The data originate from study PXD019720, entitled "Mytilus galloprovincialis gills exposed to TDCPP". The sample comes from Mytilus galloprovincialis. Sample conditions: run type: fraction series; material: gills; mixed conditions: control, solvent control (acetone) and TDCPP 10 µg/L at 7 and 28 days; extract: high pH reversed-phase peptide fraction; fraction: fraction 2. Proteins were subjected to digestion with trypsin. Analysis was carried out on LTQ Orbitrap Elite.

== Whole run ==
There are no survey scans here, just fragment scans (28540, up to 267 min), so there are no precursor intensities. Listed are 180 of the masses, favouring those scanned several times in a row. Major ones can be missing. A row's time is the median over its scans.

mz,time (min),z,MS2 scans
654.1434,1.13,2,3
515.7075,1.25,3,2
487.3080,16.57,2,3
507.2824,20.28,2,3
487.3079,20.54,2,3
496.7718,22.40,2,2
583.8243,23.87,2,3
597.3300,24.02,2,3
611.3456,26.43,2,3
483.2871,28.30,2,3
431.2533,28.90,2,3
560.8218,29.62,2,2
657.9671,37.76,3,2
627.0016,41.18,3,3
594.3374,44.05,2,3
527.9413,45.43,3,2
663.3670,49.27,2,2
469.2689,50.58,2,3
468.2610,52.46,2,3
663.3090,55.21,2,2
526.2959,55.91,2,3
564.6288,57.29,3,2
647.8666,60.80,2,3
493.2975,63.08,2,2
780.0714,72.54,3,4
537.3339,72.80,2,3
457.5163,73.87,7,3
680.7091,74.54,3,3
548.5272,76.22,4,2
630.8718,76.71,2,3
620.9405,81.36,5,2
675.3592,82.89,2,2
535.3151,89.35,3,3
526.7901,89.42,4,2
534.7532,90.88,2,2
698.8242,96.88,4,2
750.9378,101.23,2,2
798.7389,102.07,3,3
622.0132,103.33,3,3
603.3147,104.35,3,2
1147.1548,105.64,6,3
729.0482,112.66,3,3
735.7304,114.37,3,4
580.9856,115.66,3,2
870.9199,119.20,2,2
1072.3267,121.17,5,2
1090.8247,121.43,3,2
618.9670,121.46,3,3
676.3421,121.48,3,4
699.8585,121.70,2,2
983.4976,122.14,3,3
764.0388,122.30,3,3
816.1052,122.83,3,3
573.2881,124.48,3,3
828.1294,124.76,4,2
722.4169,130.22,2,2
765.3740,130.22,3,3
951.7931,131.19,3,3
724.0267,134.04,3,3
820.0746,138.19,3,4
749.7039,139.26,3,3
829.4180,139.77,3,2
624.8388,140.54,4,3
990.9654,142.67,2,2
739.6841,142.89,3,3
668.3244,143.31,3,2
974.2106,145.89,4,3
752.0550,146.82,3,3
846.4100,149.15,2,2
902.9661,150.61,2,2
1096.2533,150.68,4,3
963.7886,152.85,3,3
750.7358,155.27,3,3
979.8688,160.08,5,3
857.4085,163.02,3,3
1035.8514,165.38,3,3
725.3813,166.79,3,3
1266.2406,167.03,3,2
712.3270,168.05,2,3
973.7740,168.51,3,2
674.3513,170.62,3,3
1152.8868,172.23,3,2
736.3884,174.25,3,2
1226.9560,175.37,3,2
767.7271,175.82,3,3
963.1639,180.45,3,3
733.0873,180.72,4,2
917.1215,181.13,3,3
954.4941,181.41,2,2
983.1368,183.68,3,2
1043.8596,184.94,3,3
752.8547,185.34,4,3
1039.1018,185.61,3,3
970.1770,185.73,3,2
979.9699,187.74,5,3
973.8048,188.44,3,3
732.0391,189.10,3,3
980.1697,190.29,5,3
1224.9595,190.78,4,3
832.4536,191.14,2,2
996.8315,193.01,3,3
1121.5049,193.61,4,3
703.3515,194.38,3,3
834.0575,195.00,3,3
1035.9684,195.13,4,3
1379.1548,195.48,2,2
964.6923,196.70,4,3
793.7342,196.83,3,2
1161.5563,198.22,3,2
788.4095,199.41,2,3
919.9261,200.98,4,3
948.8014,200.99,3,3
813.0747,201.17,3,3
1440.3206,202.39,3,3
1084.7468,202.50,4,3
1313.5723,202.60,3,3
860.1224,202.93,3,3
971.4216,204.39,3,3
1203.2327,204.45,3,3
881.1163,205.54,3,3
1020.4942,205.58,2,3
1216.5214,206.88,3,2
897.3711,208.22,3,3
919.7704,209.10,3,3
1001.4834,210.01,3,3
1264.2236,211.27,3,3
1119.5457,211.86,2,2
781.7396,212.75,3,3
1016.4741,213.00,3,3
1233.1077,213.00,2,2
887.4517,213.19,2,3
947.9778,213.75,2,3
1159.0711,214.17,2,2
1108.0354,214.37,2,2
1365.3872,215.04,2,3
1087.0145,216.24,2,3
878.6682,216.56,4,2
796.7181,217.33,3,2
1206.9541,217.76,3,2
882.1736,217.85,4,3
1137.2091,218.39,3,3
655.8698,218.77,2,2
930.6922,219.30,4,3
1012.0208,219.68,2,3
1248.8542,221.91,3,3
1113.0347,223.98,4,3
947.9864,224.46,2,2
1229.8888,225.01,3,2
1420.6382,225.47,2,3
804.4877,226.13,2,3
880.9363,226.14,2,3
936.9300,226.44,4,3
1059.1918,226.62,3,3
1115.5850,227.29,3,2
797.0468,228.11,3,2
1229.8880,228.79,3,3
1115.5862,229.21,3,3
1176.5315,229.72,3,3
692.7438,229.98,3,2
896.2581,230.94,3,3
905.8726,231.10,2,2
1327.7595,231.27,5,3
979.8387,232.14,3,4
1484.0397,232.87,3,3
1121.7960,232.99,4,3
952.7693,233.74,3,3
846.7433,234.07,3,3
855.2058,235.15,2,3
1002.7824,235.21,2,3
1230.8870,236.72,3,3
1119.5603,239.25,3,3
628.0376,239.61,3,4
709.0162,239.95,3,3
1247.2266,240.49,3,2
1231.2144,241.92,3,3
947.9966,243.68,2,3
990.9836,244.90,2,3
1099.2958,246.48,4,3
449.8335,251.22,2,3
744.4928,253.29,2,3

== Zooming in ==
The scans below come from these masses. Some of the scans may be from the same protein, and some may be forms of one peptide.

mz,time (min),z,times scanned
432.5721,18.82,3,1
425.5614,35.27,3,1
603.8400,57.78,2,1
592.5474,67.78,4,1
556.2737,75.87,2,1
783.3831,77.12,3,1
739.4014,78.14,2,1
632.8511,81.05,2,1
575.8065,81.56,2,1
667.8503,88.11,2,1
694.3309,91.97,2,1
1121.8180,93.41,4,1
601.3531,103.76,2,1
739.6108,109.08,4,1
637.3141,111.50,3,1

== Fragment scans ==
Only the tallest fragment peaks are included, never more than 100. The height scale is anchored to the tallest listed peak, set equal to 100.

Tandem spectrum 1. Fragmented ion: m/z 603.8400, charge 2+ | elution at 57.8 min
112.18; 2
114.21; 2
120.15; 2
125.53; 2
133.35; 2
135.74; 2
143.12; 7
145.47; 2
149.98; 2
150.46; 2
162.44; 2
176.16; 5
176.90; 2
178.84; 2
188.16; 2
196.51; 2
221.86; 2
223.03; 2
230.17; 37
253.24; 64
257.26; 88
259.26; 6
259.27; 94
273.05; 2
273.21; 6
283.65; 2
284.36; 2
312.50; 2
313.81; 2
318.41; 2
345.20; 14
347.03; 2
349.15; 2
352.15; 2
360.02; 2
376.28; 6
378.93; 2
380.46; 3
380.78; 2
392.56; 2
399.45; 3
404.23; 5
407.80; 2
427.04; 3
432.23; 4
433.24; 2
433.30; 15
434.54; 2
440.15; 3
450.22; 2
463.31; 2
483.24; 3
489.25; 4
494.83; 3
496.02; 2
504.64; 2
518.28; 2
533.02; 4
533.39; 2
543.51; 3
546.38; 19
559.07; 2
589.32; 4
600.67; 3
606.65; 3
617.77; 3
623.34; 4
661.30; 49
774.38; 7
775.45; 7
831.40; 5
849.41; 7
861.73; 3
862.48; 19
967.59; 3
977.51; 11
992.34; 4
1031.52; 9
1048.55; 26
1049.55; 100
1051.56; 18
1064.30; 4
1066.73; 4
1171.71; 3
Candidate: [TMT6plex]-DSGGDIGK[TMT6plex] - 95%
Protein: 4-hydroxy-2-oxoglutarate aldolase, mitochondrial (MGAL_10B085521, A0A8B6FW84)
Peak identities: b5 at 661.30, cleaved tag at 230.17, y7 at 862.48, y3 at 546.38, y2 at 433.30, b1 at 345.20, b6 at 774.38, y6 at 775.45, y1 at 376.28, b7 at 831.40, a2 at 404.23, b2 at 432.23, b3 at 489.25

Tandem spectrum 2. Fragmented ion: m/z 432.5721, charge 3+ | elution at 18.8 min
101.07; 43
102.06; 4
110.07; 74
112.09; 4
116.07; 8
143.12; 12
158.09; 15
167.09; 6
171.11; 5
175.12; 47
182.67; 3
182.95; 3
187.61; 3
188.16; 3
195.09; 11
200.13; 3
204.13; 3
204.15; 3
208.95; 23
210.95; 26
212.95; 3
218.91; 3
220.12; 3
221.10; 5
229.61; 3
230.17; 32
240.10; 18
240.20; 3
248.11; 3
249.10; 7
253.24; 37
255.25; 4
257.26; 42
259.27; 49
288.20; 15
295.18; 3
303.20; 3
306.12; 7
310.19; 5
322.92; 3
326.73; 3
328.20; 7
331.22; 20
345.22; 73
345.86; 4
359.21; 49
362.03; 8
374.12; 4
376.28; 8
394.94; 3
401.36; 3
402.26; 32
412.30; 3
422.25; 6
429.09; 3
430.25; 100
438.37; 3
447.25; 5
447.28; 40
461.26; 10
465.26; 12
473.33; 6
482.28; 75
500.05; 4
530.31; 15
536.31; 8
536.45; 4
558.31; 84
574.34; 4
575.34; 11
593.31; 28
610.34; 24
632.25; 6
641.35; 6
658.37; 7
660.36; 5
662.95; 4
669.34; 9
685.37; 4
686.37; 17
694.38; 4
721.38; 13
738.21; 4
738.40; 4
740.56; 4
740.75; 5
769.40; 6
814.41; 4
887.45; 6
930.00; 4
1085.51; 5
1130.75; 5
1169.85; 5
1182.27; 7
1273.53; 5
Candidate: [TMT6plex]-EAQQQHGLR - 99%
Protein: Signal recognition particle subunit SRP68 (MGAL_10B033792, A0A8B6H4W1)
Peak identities: b2 at 430.25, b3 at 558.31, y4 at 482.28, H immonium at 110.07, y3 at 345.22, b1 at 359.21, y1 at 175.12, Q immonium at 101.07, a2 at 402.26, cleaved tag at 230.17, y5-NH3 at 593.31, y5 at 610.34, a1 at 331.22, b4 at 686.37, a3 at 530.31, y1-NH3 at 158.09, y2 at 288.20, y6-NH3 at 721.38, internal GL-CO at 143.12, y4-NH3 at 465.26, internal HG at 195.09, b4-NH3 at 669.34, y3-NH3 at 328.20, a4 at 658.37, internal HG-CO at 167.09, internal GL at 171.11, y6 at 738.40, E immonium at 102.06, R-NH3 immonium at 112.09

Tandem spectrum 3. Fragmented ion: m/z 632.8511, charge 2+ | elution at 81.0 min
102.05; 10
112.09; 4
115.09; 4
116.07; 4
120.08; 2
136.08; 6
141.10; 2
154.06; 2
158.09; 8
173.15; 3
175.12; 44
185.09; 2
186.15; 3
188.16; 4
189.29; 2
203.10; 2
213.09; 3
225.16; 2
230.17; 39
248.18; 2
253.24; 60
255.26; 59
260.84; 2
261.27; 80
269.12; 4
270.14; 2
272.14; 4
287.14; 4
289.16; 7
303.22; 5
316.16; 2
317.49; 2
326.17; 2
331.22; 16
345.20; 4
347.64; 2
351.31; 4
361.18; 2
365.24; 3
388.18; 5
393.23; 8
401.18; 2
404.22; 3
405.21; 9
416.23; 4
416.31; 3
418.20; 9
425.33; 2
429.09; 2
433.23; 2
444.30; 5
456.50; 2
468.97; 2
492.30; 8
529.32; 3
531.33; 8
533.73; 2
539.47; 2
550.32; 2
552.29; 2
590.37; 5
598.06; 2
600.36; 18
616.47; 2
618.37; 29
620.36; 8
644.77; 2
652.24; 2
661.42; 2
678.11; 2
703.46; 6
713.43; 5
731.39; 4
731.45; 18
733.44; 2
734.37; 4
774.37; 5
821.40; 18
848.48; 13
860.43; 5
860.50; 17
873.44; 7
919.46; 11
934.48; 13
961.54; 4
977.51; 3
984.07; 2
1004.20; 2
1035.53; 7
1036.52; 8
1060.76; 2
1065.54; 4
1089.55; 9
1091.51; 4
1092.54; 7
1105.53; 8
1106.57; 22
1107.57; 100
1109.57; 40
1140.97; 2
Candidate: [TMT6plex]-TISSLETER - 99%
Protein: Uncharacterized protein (MGAL_10B066059, A0A8B6BJB1)
Peak identities: y1 at 175.12, cleaved tag at 230.17, b4 at 618.37, b4-H2O at 600.36, b5 at 731.45, y7 at 821.40, b6 at 860.50, b1 at 331.22, y8 at 934.48, E immonium at 102.05, y3 at 405.21, b3 at 531.33, y1-NH3 at 158.09, a5 at 703.46, b2 at 444.30, y3-NH3 at 388.18, a4 at 590.37, b5-H2O at 713.43, a1 at 303.22, R-NH3 immonium at 112.09, y2-NH3 at 287.14, y6 at 734.37, b7 at 961.54, a2 at 416.31

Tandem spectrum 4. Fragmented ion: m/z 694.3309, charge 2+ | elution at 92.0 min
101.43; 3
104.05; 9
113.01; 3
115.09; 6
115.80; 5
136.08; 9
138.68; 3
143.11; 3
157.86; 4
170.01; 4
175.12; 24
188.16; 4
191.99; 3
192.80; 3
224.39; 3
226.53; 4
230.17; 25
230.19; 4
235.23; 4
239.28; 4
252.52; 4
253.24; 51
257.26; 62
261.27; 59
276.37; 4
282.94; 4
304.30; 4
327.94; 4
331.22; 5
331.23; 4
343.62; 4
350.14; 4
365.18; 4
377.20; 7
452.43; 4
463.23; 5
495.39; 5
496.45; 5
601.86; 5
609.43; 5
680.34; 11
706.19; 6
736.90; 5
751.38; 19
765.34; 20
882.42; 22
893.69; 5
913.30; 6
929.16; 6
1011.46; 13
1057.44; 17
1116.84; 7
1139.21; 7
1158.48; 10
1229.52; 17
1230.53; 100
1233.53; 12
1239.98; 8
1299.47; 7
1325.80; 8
Candidate: [TMT6plex]-TYEGAMEMAR - 99%
Protein: Uncharacterized protein (MGAL_10B028229, A0A8B6HCM0)
Peak identities: cleaved tag at 230.17, y1 at 175.12, b6 at 882.42, y7 at 765.34, b5 at 751.38, y9 at 1057.44, b7 at 1011.46, b4 at 680.34, Y immonium at 136.08, M immonium at 104.05, y3 at 377.20, b1 at 331.22, internal YEG at 350.14

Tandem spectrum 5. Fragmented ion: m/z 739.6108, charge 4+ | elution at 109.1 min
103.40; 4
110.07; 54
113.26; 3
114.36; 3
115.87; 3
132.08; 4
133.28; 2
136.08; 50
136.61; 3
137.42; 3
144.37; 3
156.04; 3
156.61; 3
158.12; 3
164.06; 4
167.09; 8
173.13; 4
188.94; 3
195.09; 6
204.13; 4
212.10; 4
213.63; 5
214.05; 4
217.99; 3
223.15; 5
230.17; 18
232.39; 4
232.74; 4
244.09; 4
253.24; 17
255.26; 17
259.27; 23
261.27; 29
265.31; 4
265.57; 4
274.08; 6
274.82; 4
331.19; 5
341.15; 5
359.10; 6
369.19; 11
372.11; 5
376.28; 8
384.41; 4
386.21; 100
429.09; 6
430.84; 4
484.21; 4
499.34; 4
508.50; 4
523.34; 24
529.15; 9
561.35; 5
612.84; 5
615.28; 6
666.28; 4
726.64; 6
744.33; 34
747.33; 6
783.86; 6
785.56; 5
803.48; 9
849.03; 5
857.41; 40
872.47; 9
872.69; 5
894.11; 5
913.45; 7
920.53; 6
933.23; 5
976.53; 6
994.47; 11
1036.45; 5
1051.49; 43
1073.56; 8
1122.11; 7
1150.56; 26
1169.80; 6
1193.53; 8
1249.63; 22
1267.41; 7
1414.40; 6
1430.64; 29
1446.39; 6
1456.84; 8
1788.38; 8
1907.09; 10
Candidate: [TMT6plex]-SIRDDNC[Carbamidomethyl]PENYIVVGHIENDPNR - 90%
Protein: Coactosin-like protein (MGAL_10B065648, A0A8B6FSW2)
Peak identities: y3 at 386.21, H immonium at 110.07, Y immonium at 136.08, y9 at 1051.49, y7 at 857.41, y6 at 744.33, b10 at 1430.64, y10 at 1150.56, y11 at 1249.63, cleaved tag at 230.17, y8 at 994.47, y3-NH3 at 369.19, internal GH-CO at 167.09, b6-NH3 at 913.45, internal GH at 195.09, y5 at 615.28, internal PEN at 341.15, y4-NH3 at 484.21, internal EN at 244.09, internal PN at 212.10

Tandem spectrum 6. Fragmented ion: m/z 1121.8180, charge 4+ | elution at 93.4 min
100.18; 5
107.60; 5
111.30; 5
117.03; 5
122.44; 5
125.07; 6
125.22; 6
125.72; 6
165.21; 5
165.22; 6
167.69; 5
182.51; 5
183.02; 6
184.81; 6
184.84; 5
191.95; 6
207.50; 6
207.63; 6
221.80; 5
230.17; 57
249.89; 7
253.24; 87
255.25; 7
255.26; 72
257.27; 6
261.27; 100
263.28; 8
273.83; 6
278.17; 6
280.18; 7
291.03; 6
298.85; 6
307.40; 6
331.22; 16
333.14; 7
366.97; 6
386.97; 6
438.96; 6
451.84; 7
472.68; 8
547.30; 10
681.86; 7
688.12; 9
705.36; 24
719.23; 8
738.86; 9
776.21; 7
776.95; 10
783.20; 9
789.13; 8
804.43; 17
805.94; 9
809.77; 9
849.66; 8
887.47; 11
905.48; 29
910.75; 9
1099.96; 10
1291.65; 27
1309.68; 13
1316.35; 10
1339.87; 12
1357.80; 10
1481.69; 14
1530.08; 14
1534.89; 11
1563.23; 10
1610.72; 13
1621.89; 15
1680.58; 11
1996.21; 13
Candidate: [TMT6plex]-TSEASVTVTGEK[TMT6plex]PVEEGNENK[TMT6plex]EESK[TMT6plex]GEEGGETTE - 60%; other - 40%
Protein: SH3 domain-binding glutamic acid-rich protein (MGAL_10B067948, A0A8B6EAT8), if the peptide is right
Peak identities: cleaved tag at 230.17, b7 at 905.48, b11 at 1291.65, b5 at 705.36, b6 at 804.43, b1 at 331.22, y12 at 1481.69, y13 at 1610.72, b7-H2O at 887.47, b3 at 547.30

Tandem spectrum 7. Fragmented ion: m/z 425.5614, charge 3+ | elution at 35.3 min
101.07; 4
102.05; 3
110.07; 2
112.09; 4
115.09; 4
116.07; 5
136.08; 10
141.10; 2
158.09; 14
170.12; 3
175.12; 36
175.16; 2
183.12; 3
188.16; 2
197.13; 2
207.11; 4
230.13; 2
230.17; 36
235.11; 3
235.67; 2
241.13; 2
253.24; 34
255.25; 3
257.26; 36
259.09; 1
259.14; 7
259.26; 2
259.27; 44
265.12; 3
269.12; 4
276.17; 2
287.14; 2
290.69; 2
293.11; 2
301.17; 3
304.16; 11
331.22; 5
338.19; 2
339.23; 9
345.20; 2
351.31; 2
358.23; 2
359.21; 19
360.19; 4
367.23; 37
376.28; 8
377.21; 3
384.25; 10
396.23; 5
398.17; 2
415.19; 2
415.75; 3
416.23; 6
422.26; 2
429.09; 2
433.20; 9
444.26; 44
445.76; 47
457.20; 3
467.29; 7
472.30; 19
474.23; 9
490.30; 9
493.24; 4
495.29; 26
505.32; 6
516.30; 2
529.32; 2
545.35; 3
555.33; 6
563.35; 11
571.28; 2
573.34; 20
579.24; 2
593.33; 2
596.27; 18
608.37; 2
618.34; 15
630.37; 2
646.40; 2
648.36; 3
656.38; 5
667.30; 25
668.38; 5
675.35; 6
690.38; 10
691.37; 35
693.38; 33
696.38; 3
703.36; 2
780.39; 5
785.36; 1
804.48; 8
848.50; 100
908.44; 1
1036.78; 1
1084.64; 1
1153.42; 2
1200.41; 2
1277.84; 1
Candidate: [TMT6plex]-HQLAYEER - 98%
Protein: glutamate synthase (ferredoxin) (MGAL_10B086331, A0A8B6E3G0)
Peak identities: b1 at 367.23, cleaved tag at 230.17, y1 at 175.12, b2 at 495.29, y5 at 667.30, y4 at 596.27, y1-NH3 at 158.09, y2 at 304.16, Y immonium at 136.08, a1 at 339.23, y3 at 433.20, a2 at 467.29, y6 at 780.39, Q immonium at 101.07, R-NH3 immonium at 112.09, E immonium at 102.05, H immonium at 110.07, y2-NH3 at 287.14, y3-H2O at 415.19, b3 at 608.37, y4-NH3 at 579.24, y7 at 908.44

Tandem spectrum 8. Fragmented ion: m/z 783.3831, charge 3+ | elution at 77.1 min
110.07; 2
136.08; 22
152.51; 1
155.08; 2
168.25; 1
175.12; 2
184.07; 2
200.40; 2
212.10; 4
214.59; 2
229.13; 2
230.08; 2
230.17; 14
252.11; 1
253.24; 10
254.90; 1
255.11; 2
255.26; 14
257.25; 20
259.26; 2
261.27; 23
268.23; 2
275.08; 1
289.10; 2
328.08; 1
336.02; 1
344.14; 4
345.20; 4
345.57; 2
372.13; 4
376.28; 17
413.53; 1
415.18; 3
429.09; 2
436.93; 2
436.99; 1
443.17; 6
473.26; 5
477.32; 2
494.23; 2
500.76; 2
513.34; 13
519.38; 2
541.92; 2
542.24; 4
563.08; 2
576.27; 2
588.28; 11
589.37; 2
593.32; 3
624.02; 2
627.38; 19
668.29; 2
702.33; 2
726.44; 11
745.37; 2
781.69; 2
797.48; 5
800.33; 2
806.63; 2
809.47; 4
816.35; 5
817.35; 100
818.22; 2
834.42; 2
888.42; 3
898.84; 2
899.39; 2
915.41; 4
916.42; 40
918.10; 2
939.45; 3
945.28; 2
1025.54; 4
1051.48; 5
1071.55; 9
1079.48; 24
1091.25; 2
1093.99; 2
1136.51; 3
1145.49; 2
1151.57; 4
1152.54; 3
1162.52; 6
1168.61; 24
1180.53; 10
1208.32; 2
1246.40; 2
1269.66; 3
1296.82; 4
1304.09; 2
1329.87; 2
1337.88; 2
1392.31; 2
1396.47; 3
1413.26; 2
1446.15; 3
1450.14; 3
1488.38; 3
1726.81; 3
Candidate: [TMT6plex]-DQDNDVYTPGGC[Carbamidomethyl]AVNHK[TMT6plex] - 99%
Protein: Fibrinogen-related protein 2 (FREP2, E6ZCD4)
Peak identities: b5 at 817.35, b6 at 916.42, y9 at 1168.61, b7 at 1079.48, Y immonium at 136.08, y3 at 627.38, y1 at 376.28, cleaved tag at 230.17, y2 at 513.34, b3 at 588.28, y4 at 726.44, b8 at 1180.53, y8 at 1071.55, b8-H2O at 1162.52, internal PGGC[Carbamidomethyl]A at 443.17, a7 at 1051.48, b2 at 473.26, y5 at 797.48, internal PGGC[Carbamidomethyl] at 372.13, y9-NH3 at 1151.57, internal PGGC[Carbamidomethyl]AV at 542.24, internal PGG at 212.10, b1 at 345.20, y10 at 1269.66, a8 at 1152.54, internal PG at 155.08, H immonium at 110.07, b4 at 702.33, b5-NH3 at 800.33, internal DN at 230.08, internal GC[Carbamidomethyl]A at 289.10, b6-NH3 at 899.39, internal NH at 252.11, internal GGC[Carbamidomethyl] at 275.08

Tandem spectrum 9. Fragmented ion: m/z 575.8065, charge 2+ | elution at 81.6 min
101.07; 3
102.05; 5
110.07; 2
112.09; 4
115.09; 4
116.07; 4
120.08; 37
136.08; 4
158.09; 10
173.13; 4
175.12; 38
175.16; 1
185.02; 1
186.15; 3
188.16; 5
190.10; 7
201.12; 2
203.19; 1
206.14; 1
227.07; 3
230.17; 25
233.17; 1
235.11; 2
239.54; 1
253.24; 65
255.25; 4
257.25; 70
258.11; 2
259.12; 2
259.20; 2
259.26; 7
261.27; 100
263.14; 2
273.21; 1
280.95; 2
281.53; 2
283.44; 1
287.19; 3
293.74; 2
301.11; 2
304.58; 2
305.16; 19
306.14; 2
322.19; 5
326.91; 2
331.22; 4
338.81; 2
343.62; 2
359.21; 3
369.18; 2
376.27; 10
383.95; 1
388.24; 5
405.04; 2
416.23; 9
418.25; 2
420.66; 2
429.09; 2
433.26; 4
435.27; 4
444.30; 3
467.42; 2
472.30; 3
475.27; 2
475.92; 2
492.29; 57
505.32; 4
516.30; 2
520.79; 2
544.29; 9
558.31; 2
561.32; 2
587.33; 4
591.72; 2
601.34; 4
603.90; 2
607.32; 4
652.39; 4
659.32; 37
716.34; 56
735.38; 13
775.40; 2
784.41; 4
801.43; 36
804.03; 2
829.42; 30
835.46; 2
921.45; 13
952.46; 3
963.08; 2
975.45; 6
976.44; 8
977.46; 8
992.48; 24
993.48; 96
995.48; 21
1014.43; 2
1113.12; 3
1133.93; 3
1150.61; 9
Candidate: [TMT6plex]-GEQN[Deamidated]GLFR - 99%
Protein: Fascin (MGAL_10B027908, A0A8B6FU64)
Peak identities: y4 at 492.29, b5 at 716.34, y1 at 175.12, F immonium at 120.08, b4 at 659.32, a6 at 801.43, b6 at 829.42, cleaved tag at 230.17, y2-NH3 at 305.16, y6 at 735.38, y1-NH3 at 158.09, parent at 1150.61, b2 at 416.23, b3 at 544.29, E immonium at 102.05, y2 at 322.19, a2 at 388.24, R-NH3 immonium at 112.09, y5 at 607.32, y3 at 435.27, Q immonium at 101.07, b1 at 287.19, a1 at 259.20, y4-NH3 at 475.27, a3 at 516.30, y3-NH3 at 418.25, internal QN[Deamidated]G at 301.11

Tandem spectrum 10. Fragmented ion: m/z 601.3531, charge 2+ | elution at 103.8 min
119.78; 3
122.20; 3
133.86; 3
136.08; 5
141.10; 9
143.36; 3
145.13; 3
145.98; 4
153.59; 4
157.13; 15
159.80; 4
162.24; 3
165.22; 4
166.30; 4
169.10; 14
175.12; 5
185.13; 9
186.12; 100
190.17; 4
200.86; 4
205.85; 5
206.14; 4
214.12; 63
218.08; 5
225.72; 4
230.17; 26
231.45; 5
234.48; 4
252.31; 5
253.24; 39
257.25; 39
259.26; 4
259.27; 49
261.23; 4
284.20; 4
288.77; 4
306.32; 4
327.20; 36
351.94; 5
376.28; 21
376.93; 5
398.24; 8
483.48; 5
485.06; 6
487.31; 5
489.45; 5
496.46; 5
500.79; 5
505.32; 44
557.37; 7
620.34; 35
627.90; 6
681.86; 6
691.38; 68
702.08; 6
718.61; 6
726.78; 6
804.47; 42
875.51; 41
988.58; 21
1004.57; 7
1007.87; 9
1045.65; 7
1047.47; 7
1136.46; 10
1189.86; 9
Candidate: NVLALADEK[TMT6plex] - 99%
Protein: a variant or close relative of Histone H2A (A0A166JUK2)
Peak identities: a2 at 186.12, y4 at 691.38, b2 at 214.12, y2 at 505.32, y5 at 804.47, y6 at 875.51, b3 at 327.20, y3 at 620.34, cleaved tag at 230.17, y7 at 988.58, y1 at 376.28, internal LA-CO at 157.13, internal LA at 185.13, b4 at 398.24, y2-H2O at 487.31, internal VLA at 284.20

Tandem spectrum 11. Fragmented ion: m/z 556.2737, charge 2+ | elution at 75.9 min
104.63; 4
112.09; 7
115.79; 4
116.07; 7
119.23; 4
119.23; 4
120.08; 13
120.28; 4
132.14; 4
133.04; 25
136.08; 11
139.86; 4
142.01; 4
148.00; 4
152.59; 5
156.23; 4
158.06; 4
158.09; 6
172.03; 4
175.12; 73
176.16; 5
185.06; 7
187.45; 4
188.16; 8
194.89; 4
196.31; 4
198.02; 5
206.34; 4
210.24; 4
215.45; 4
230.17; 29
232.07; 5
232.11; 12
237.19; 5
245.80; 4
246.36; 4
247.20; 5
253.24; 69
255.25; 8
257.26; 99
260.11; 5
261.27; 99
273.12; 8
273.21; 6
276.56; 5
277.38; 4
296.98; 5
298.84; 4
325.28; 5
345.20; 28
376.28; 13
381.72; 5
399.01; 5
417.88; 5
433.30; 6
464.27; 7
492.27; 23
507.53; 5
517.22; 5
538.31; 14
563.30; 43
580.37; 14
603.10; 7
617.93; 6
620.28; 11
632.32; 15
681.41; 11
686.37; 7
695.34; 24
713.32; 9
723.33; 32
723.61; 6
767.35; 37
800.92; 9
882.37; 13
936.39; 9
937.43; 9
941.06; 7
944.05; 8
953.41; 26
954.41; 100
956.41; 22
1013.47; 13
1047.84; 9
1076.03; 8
Candidate: [TMT6plex]-DFAC[Carbamidomethyl]VDR - 85%; other - 15%
Protein: Short-chain collagen C4-like (MGAL_10B066471, A0A8B6GUH0)
Peak identities: y1 at 175.12, b3 at 563.30, y6 at 767.35, b4 at 723.33, cleaved tag at 230.17, b1 at 345.20, C(cam) immonium at 133.04, a4 at 695.34, b2 at 492.27, F immonium at 120.08, y5 at 620.28, b6 at 937.43, y2-NH3 at 273.12, R-NH3 immonium at 112.09, a2 at 464.27, y1-NH3 at 158.09

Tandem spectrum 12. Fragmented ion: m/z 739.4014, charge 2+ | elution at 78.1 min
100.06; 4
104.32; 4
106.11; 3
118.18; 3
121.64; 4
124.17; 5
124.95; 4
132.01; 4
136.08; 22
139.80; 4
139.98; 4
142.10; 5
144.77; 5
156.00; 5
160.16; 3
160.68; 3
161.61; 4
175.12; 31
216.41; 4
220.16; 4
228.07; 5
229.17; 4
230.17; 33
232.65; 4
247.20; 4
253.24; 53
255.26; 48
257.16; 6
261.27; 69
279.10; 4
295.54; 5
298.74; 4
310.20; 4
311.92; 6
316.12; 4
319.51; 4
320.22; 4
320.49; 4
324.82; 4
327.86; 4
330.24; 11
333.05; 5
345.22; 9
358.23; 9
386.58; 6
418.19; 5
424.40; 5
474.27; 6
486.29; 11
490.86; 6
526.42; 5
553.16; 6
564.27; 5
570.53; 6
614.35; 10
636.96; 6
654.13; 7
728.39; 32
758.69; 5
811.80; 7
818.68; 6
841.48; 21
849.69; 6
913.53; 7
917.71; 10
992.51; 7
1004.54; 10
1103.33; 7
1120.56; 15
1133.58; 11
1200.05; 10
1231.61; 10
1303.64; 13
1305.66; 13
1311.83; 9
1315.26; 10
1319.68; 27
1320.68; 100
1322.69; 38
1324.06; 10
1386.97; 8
Candidate: [TMT6plex]-QQQNLYEAVR - 99%
Protein: Cilia- and flagella-associated protein 58 central coiled coil domain-containing protein (MGAL_10B051439, A0A8B6DNA9)
Peak identities: cleaved tag at 230.17, b4 at 728.39, y1 at 175.12, Y immonium at 136.08, b5 at 841.48, b7 at 1133.58, b2 at 486.29, a1 at 330.24, b6 at 1004.54, b3 at 614.35, y3 at 345.22, b1 at 358.23, y8 at 992.51, y2-NH3 at 257.16, y4 at 474.27

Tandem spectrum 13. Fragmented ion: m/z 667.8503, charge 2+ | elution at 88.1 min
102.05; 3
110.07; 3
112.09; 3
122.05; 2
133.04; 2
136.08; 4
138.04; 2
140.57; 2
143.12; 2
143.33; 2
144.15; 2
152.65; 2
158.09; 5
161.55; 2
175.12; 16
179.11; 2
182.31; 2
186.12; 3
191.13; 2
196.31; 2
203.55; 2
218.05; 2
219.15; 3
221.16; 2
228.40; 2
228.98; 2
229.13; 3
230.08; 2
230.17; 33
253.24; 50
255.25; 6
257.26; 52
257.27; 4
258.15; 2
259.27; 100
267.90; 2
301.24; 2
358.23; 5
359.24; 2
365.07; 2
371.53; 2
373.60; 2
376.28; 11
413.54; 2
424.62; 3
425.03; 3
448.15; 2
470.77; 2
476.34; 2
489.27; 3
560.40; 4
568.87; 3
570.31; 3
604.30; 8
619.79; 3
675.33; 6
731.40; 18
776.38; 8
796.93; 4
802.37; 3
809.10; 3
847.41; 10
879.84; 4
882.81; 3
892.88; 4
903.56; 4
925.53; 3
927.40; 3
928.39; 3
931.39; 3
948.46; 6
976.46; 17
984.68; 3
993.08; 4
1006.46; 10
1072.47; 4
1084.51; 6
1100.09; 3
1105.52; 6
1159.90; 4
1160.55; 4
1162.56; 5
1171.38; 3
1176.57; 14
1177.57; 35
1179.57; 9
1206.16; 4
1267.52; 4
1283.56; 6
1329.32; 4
Candidate: [TMT6plex]-VC[Carbamidomethyl]DATAELAR - 90%
Protein: Importin-5 (MGAL_10B032382, A0A8B6ET20)
Peak identities: cleaved tag at 230.17, y7 at 731.40, b7 at 976.46, y1 at 175.12, y9 at 1006.46, b6 at 847.41, b3 at 604.30, b5 at 776.38, a7 at 948.46, b4 at 675.33, y1-NH3 at 158.09, R-NH3 immonium at 112.09, E immonium at 102.05, y2-NH3 at 229.13, b2 at 489.27, y3 at 359.24, a1 at 301.24, C(cam) immonium at 133.04

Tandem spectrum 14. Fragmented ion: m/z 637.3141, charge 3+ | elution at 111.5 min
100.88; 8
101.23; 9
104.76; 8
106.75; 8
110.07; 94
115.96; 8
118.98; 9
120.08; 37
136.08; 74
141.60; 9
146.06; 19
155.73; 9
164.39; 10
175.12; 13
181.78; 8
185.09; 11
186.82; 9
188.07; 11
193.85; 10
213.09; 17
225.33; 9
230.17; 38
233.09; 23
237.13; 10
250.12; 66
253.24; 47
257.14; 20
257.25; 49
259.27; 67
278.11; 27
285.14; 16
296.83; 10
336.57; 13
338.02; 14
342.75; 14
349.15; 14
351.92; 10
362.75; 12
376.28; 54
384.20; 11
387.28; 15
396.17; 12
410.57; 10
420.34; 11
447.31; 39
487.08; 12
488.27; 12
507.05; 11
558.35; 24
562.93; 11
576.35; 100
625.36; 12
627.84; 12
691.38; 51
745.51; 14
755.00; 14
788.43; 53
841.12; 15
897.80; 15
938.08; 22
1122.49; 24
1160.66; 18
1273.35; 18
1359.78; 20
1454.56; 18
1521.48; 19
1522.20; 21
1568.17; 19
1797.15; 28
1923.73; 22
Candidate: NYAFVHFENPDEAK[TMT6plex] - 99%
Protein: RNA-binding protein 4 (MGAL_10B054948, A0A8B6F942)
Peak identities: y3 at 576.35, H immonium at 110.07, Y immonium at 136.08, a2 at 250.12, y1 at 376.28, y5 at 788.43, y4 at 691.38, y2 at 447.31, cleaved tag at 230.17, F immonium at 120.08, b2 at 278.11, y3-H2O at 558.35, internal HF-CO at 257.14, internal PD at 213.09, internal HF at 285.14, b3 at 349.15, internal FVH at 384.20, internal PD-CO at 185.09, internal VH at 237.13

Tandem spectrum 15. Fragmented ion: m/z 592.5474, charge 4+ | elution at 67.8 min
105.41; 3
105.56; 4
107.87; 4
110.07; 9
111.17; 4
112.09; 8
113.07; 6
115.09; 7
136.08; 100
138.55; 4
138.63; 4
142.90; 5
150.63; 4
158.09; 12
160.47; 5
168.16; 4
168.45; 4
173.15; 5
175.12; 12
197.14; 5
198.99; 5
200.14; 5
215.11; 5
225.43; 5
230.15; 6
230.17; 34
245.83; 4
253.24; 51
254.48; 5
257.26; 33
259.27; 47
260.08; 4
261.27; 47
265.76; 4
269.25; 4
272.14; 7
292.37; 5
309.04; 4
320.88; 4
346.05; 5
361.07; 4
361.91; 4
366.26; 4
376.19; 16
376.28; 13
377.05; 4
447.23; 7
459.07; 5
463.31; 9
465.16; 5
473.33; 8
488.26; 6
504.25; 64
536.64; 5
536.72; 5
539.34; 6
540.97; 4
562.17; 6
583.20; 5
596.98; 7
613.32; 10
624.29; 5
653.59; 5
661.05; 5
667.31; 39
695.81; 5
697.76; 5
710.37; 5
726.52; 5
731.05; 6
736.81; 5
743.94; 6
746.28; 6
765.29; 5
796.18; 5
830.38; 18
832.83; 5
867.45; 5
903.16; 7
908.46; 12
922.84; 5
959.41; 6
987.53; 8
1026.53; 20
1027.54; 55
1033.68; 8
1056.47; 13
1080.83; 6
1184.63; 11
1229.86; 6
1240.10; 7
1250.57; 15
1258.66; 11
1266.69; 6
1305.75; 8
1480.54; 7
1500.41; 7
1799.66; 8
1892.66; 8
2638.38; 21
Candidate: [TMT6plex]-ERDPYARPPPEYYGASGGR - 99%
Protein: RNA-binding protein 4 (MGAL_10B054948, A0A8B6F942)
Peak identities: Y immonium at 136.08, y6 at 504.25, y7 at 667.31, cleaved tag at 230.17, y8 at 830.38, y4 at 376.19, y12 at 1250.57, y10 at 1056.47, y1-NH3 at 158.09, y1 at 175.12, b3-NH3 at 613.32, R-NH3 immonium at 112.09, y5 at 447.23, y3-NH3 at 272.14, y9 at 959.41, b4-NH3 at 710.37, y2-NH3 at 215.11

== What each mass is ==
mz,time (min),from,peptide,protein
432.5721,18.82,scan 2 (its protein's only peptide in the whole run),[TMT6plex]-EAQQQHGLR,Signal recognition particle subunit SRP68 (A0A8B6H4W1) (rests on one peptide)
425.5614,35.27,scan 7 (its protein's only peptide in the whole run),[TMT6plex]-HQLAYEER,glutamate synthase (ferredoxin) (A0A8B6E3G0) (rests on one peptide)
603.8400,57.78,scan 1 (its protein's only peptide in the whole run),[TMT6plex]-DSGGDIGK[TMT6plex],"4-hydroxy-2-oxoglutarate aldolase, mitochondrial (A0A8B6FW84) (rests on one peptide)"
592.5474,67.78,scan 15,[TMT6plex]-ERDPYARPPPEYYGASGGR,RNA-binding protein 4 (A0A8B6F942)
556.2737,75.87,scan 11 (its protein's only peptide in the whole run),[TMT6plex]-DFAC[Carbamidomethyl]VDR,Short-chain collagen C4-like (A0A8B6GUH0) (rests on one peptide)
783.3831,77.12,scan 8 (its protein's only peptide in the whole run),[TMT6plex]-DQDNDVYTPGGC[Carbamidomethyl]AVNHK[TMT6plex],FREP2 (rests on one peptide)
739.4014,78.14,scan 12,[TMT6plex]-QQQNLYEAVR,Cilia- and flagella-associated protein 58 central coiled coil domain-containing protein (A0A8B6DNA9)
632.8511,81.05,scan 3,[TMT6plex]-TISSLETER,Uncharacterized protein (A0A8B6BJB1)
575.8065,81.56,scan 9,[TMT6plex]-GEQN[Deamidated]GLFR,Fascin (A0A8B6FU64)
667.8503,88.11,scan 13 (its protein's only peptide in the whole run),[TMT6plex]-VC[Carbamidomethyl]DATAELAR,Importin-5 (A0A8B6ET20) (rests on one peptide)
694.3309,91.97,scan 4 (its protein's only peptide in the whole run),[TMT6plex]-TYEGAMEMAR,Uncharacterized protein (A0A8B6HCM0) (rests on one peptide)
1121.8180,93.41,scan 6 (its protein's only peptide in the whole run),[TMT6plex]-TSEASVTVTGEK[TMT6plex]PVEEGNENK[TMT6plex]EESK[TMT6plex]GEEGGETTE (uncertain),"SH3 domain-binding glutamic acid-rich protein (A0A8B6EAT8), if the peptide is right (rests on one peptide)"
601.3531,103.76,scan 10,NVLALADEK[TMT6plex],a variant or close relative of Histone H2A (A0A166JUK2)
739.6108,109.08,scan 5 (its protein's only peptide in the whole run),[TMT6plex]-SIRDDNC[Carbamidomethyl]PENYIVVGHIENDPNR,Coactosin-like protein (A0A8B6FSW2) (rests on one peptide)
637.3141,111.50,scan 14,NYAFVHFENPDEAK[TMT6plex],RNA-binding protein 4 (A0A8B6F942)

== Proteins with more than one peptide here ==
- Scans 14 and 15: 2 peptides of RNA-binding protein 4 (MGAL_10B054948, A0A8B6F942). These scans cover residues 48-61 and 188-206 of its 255 residues.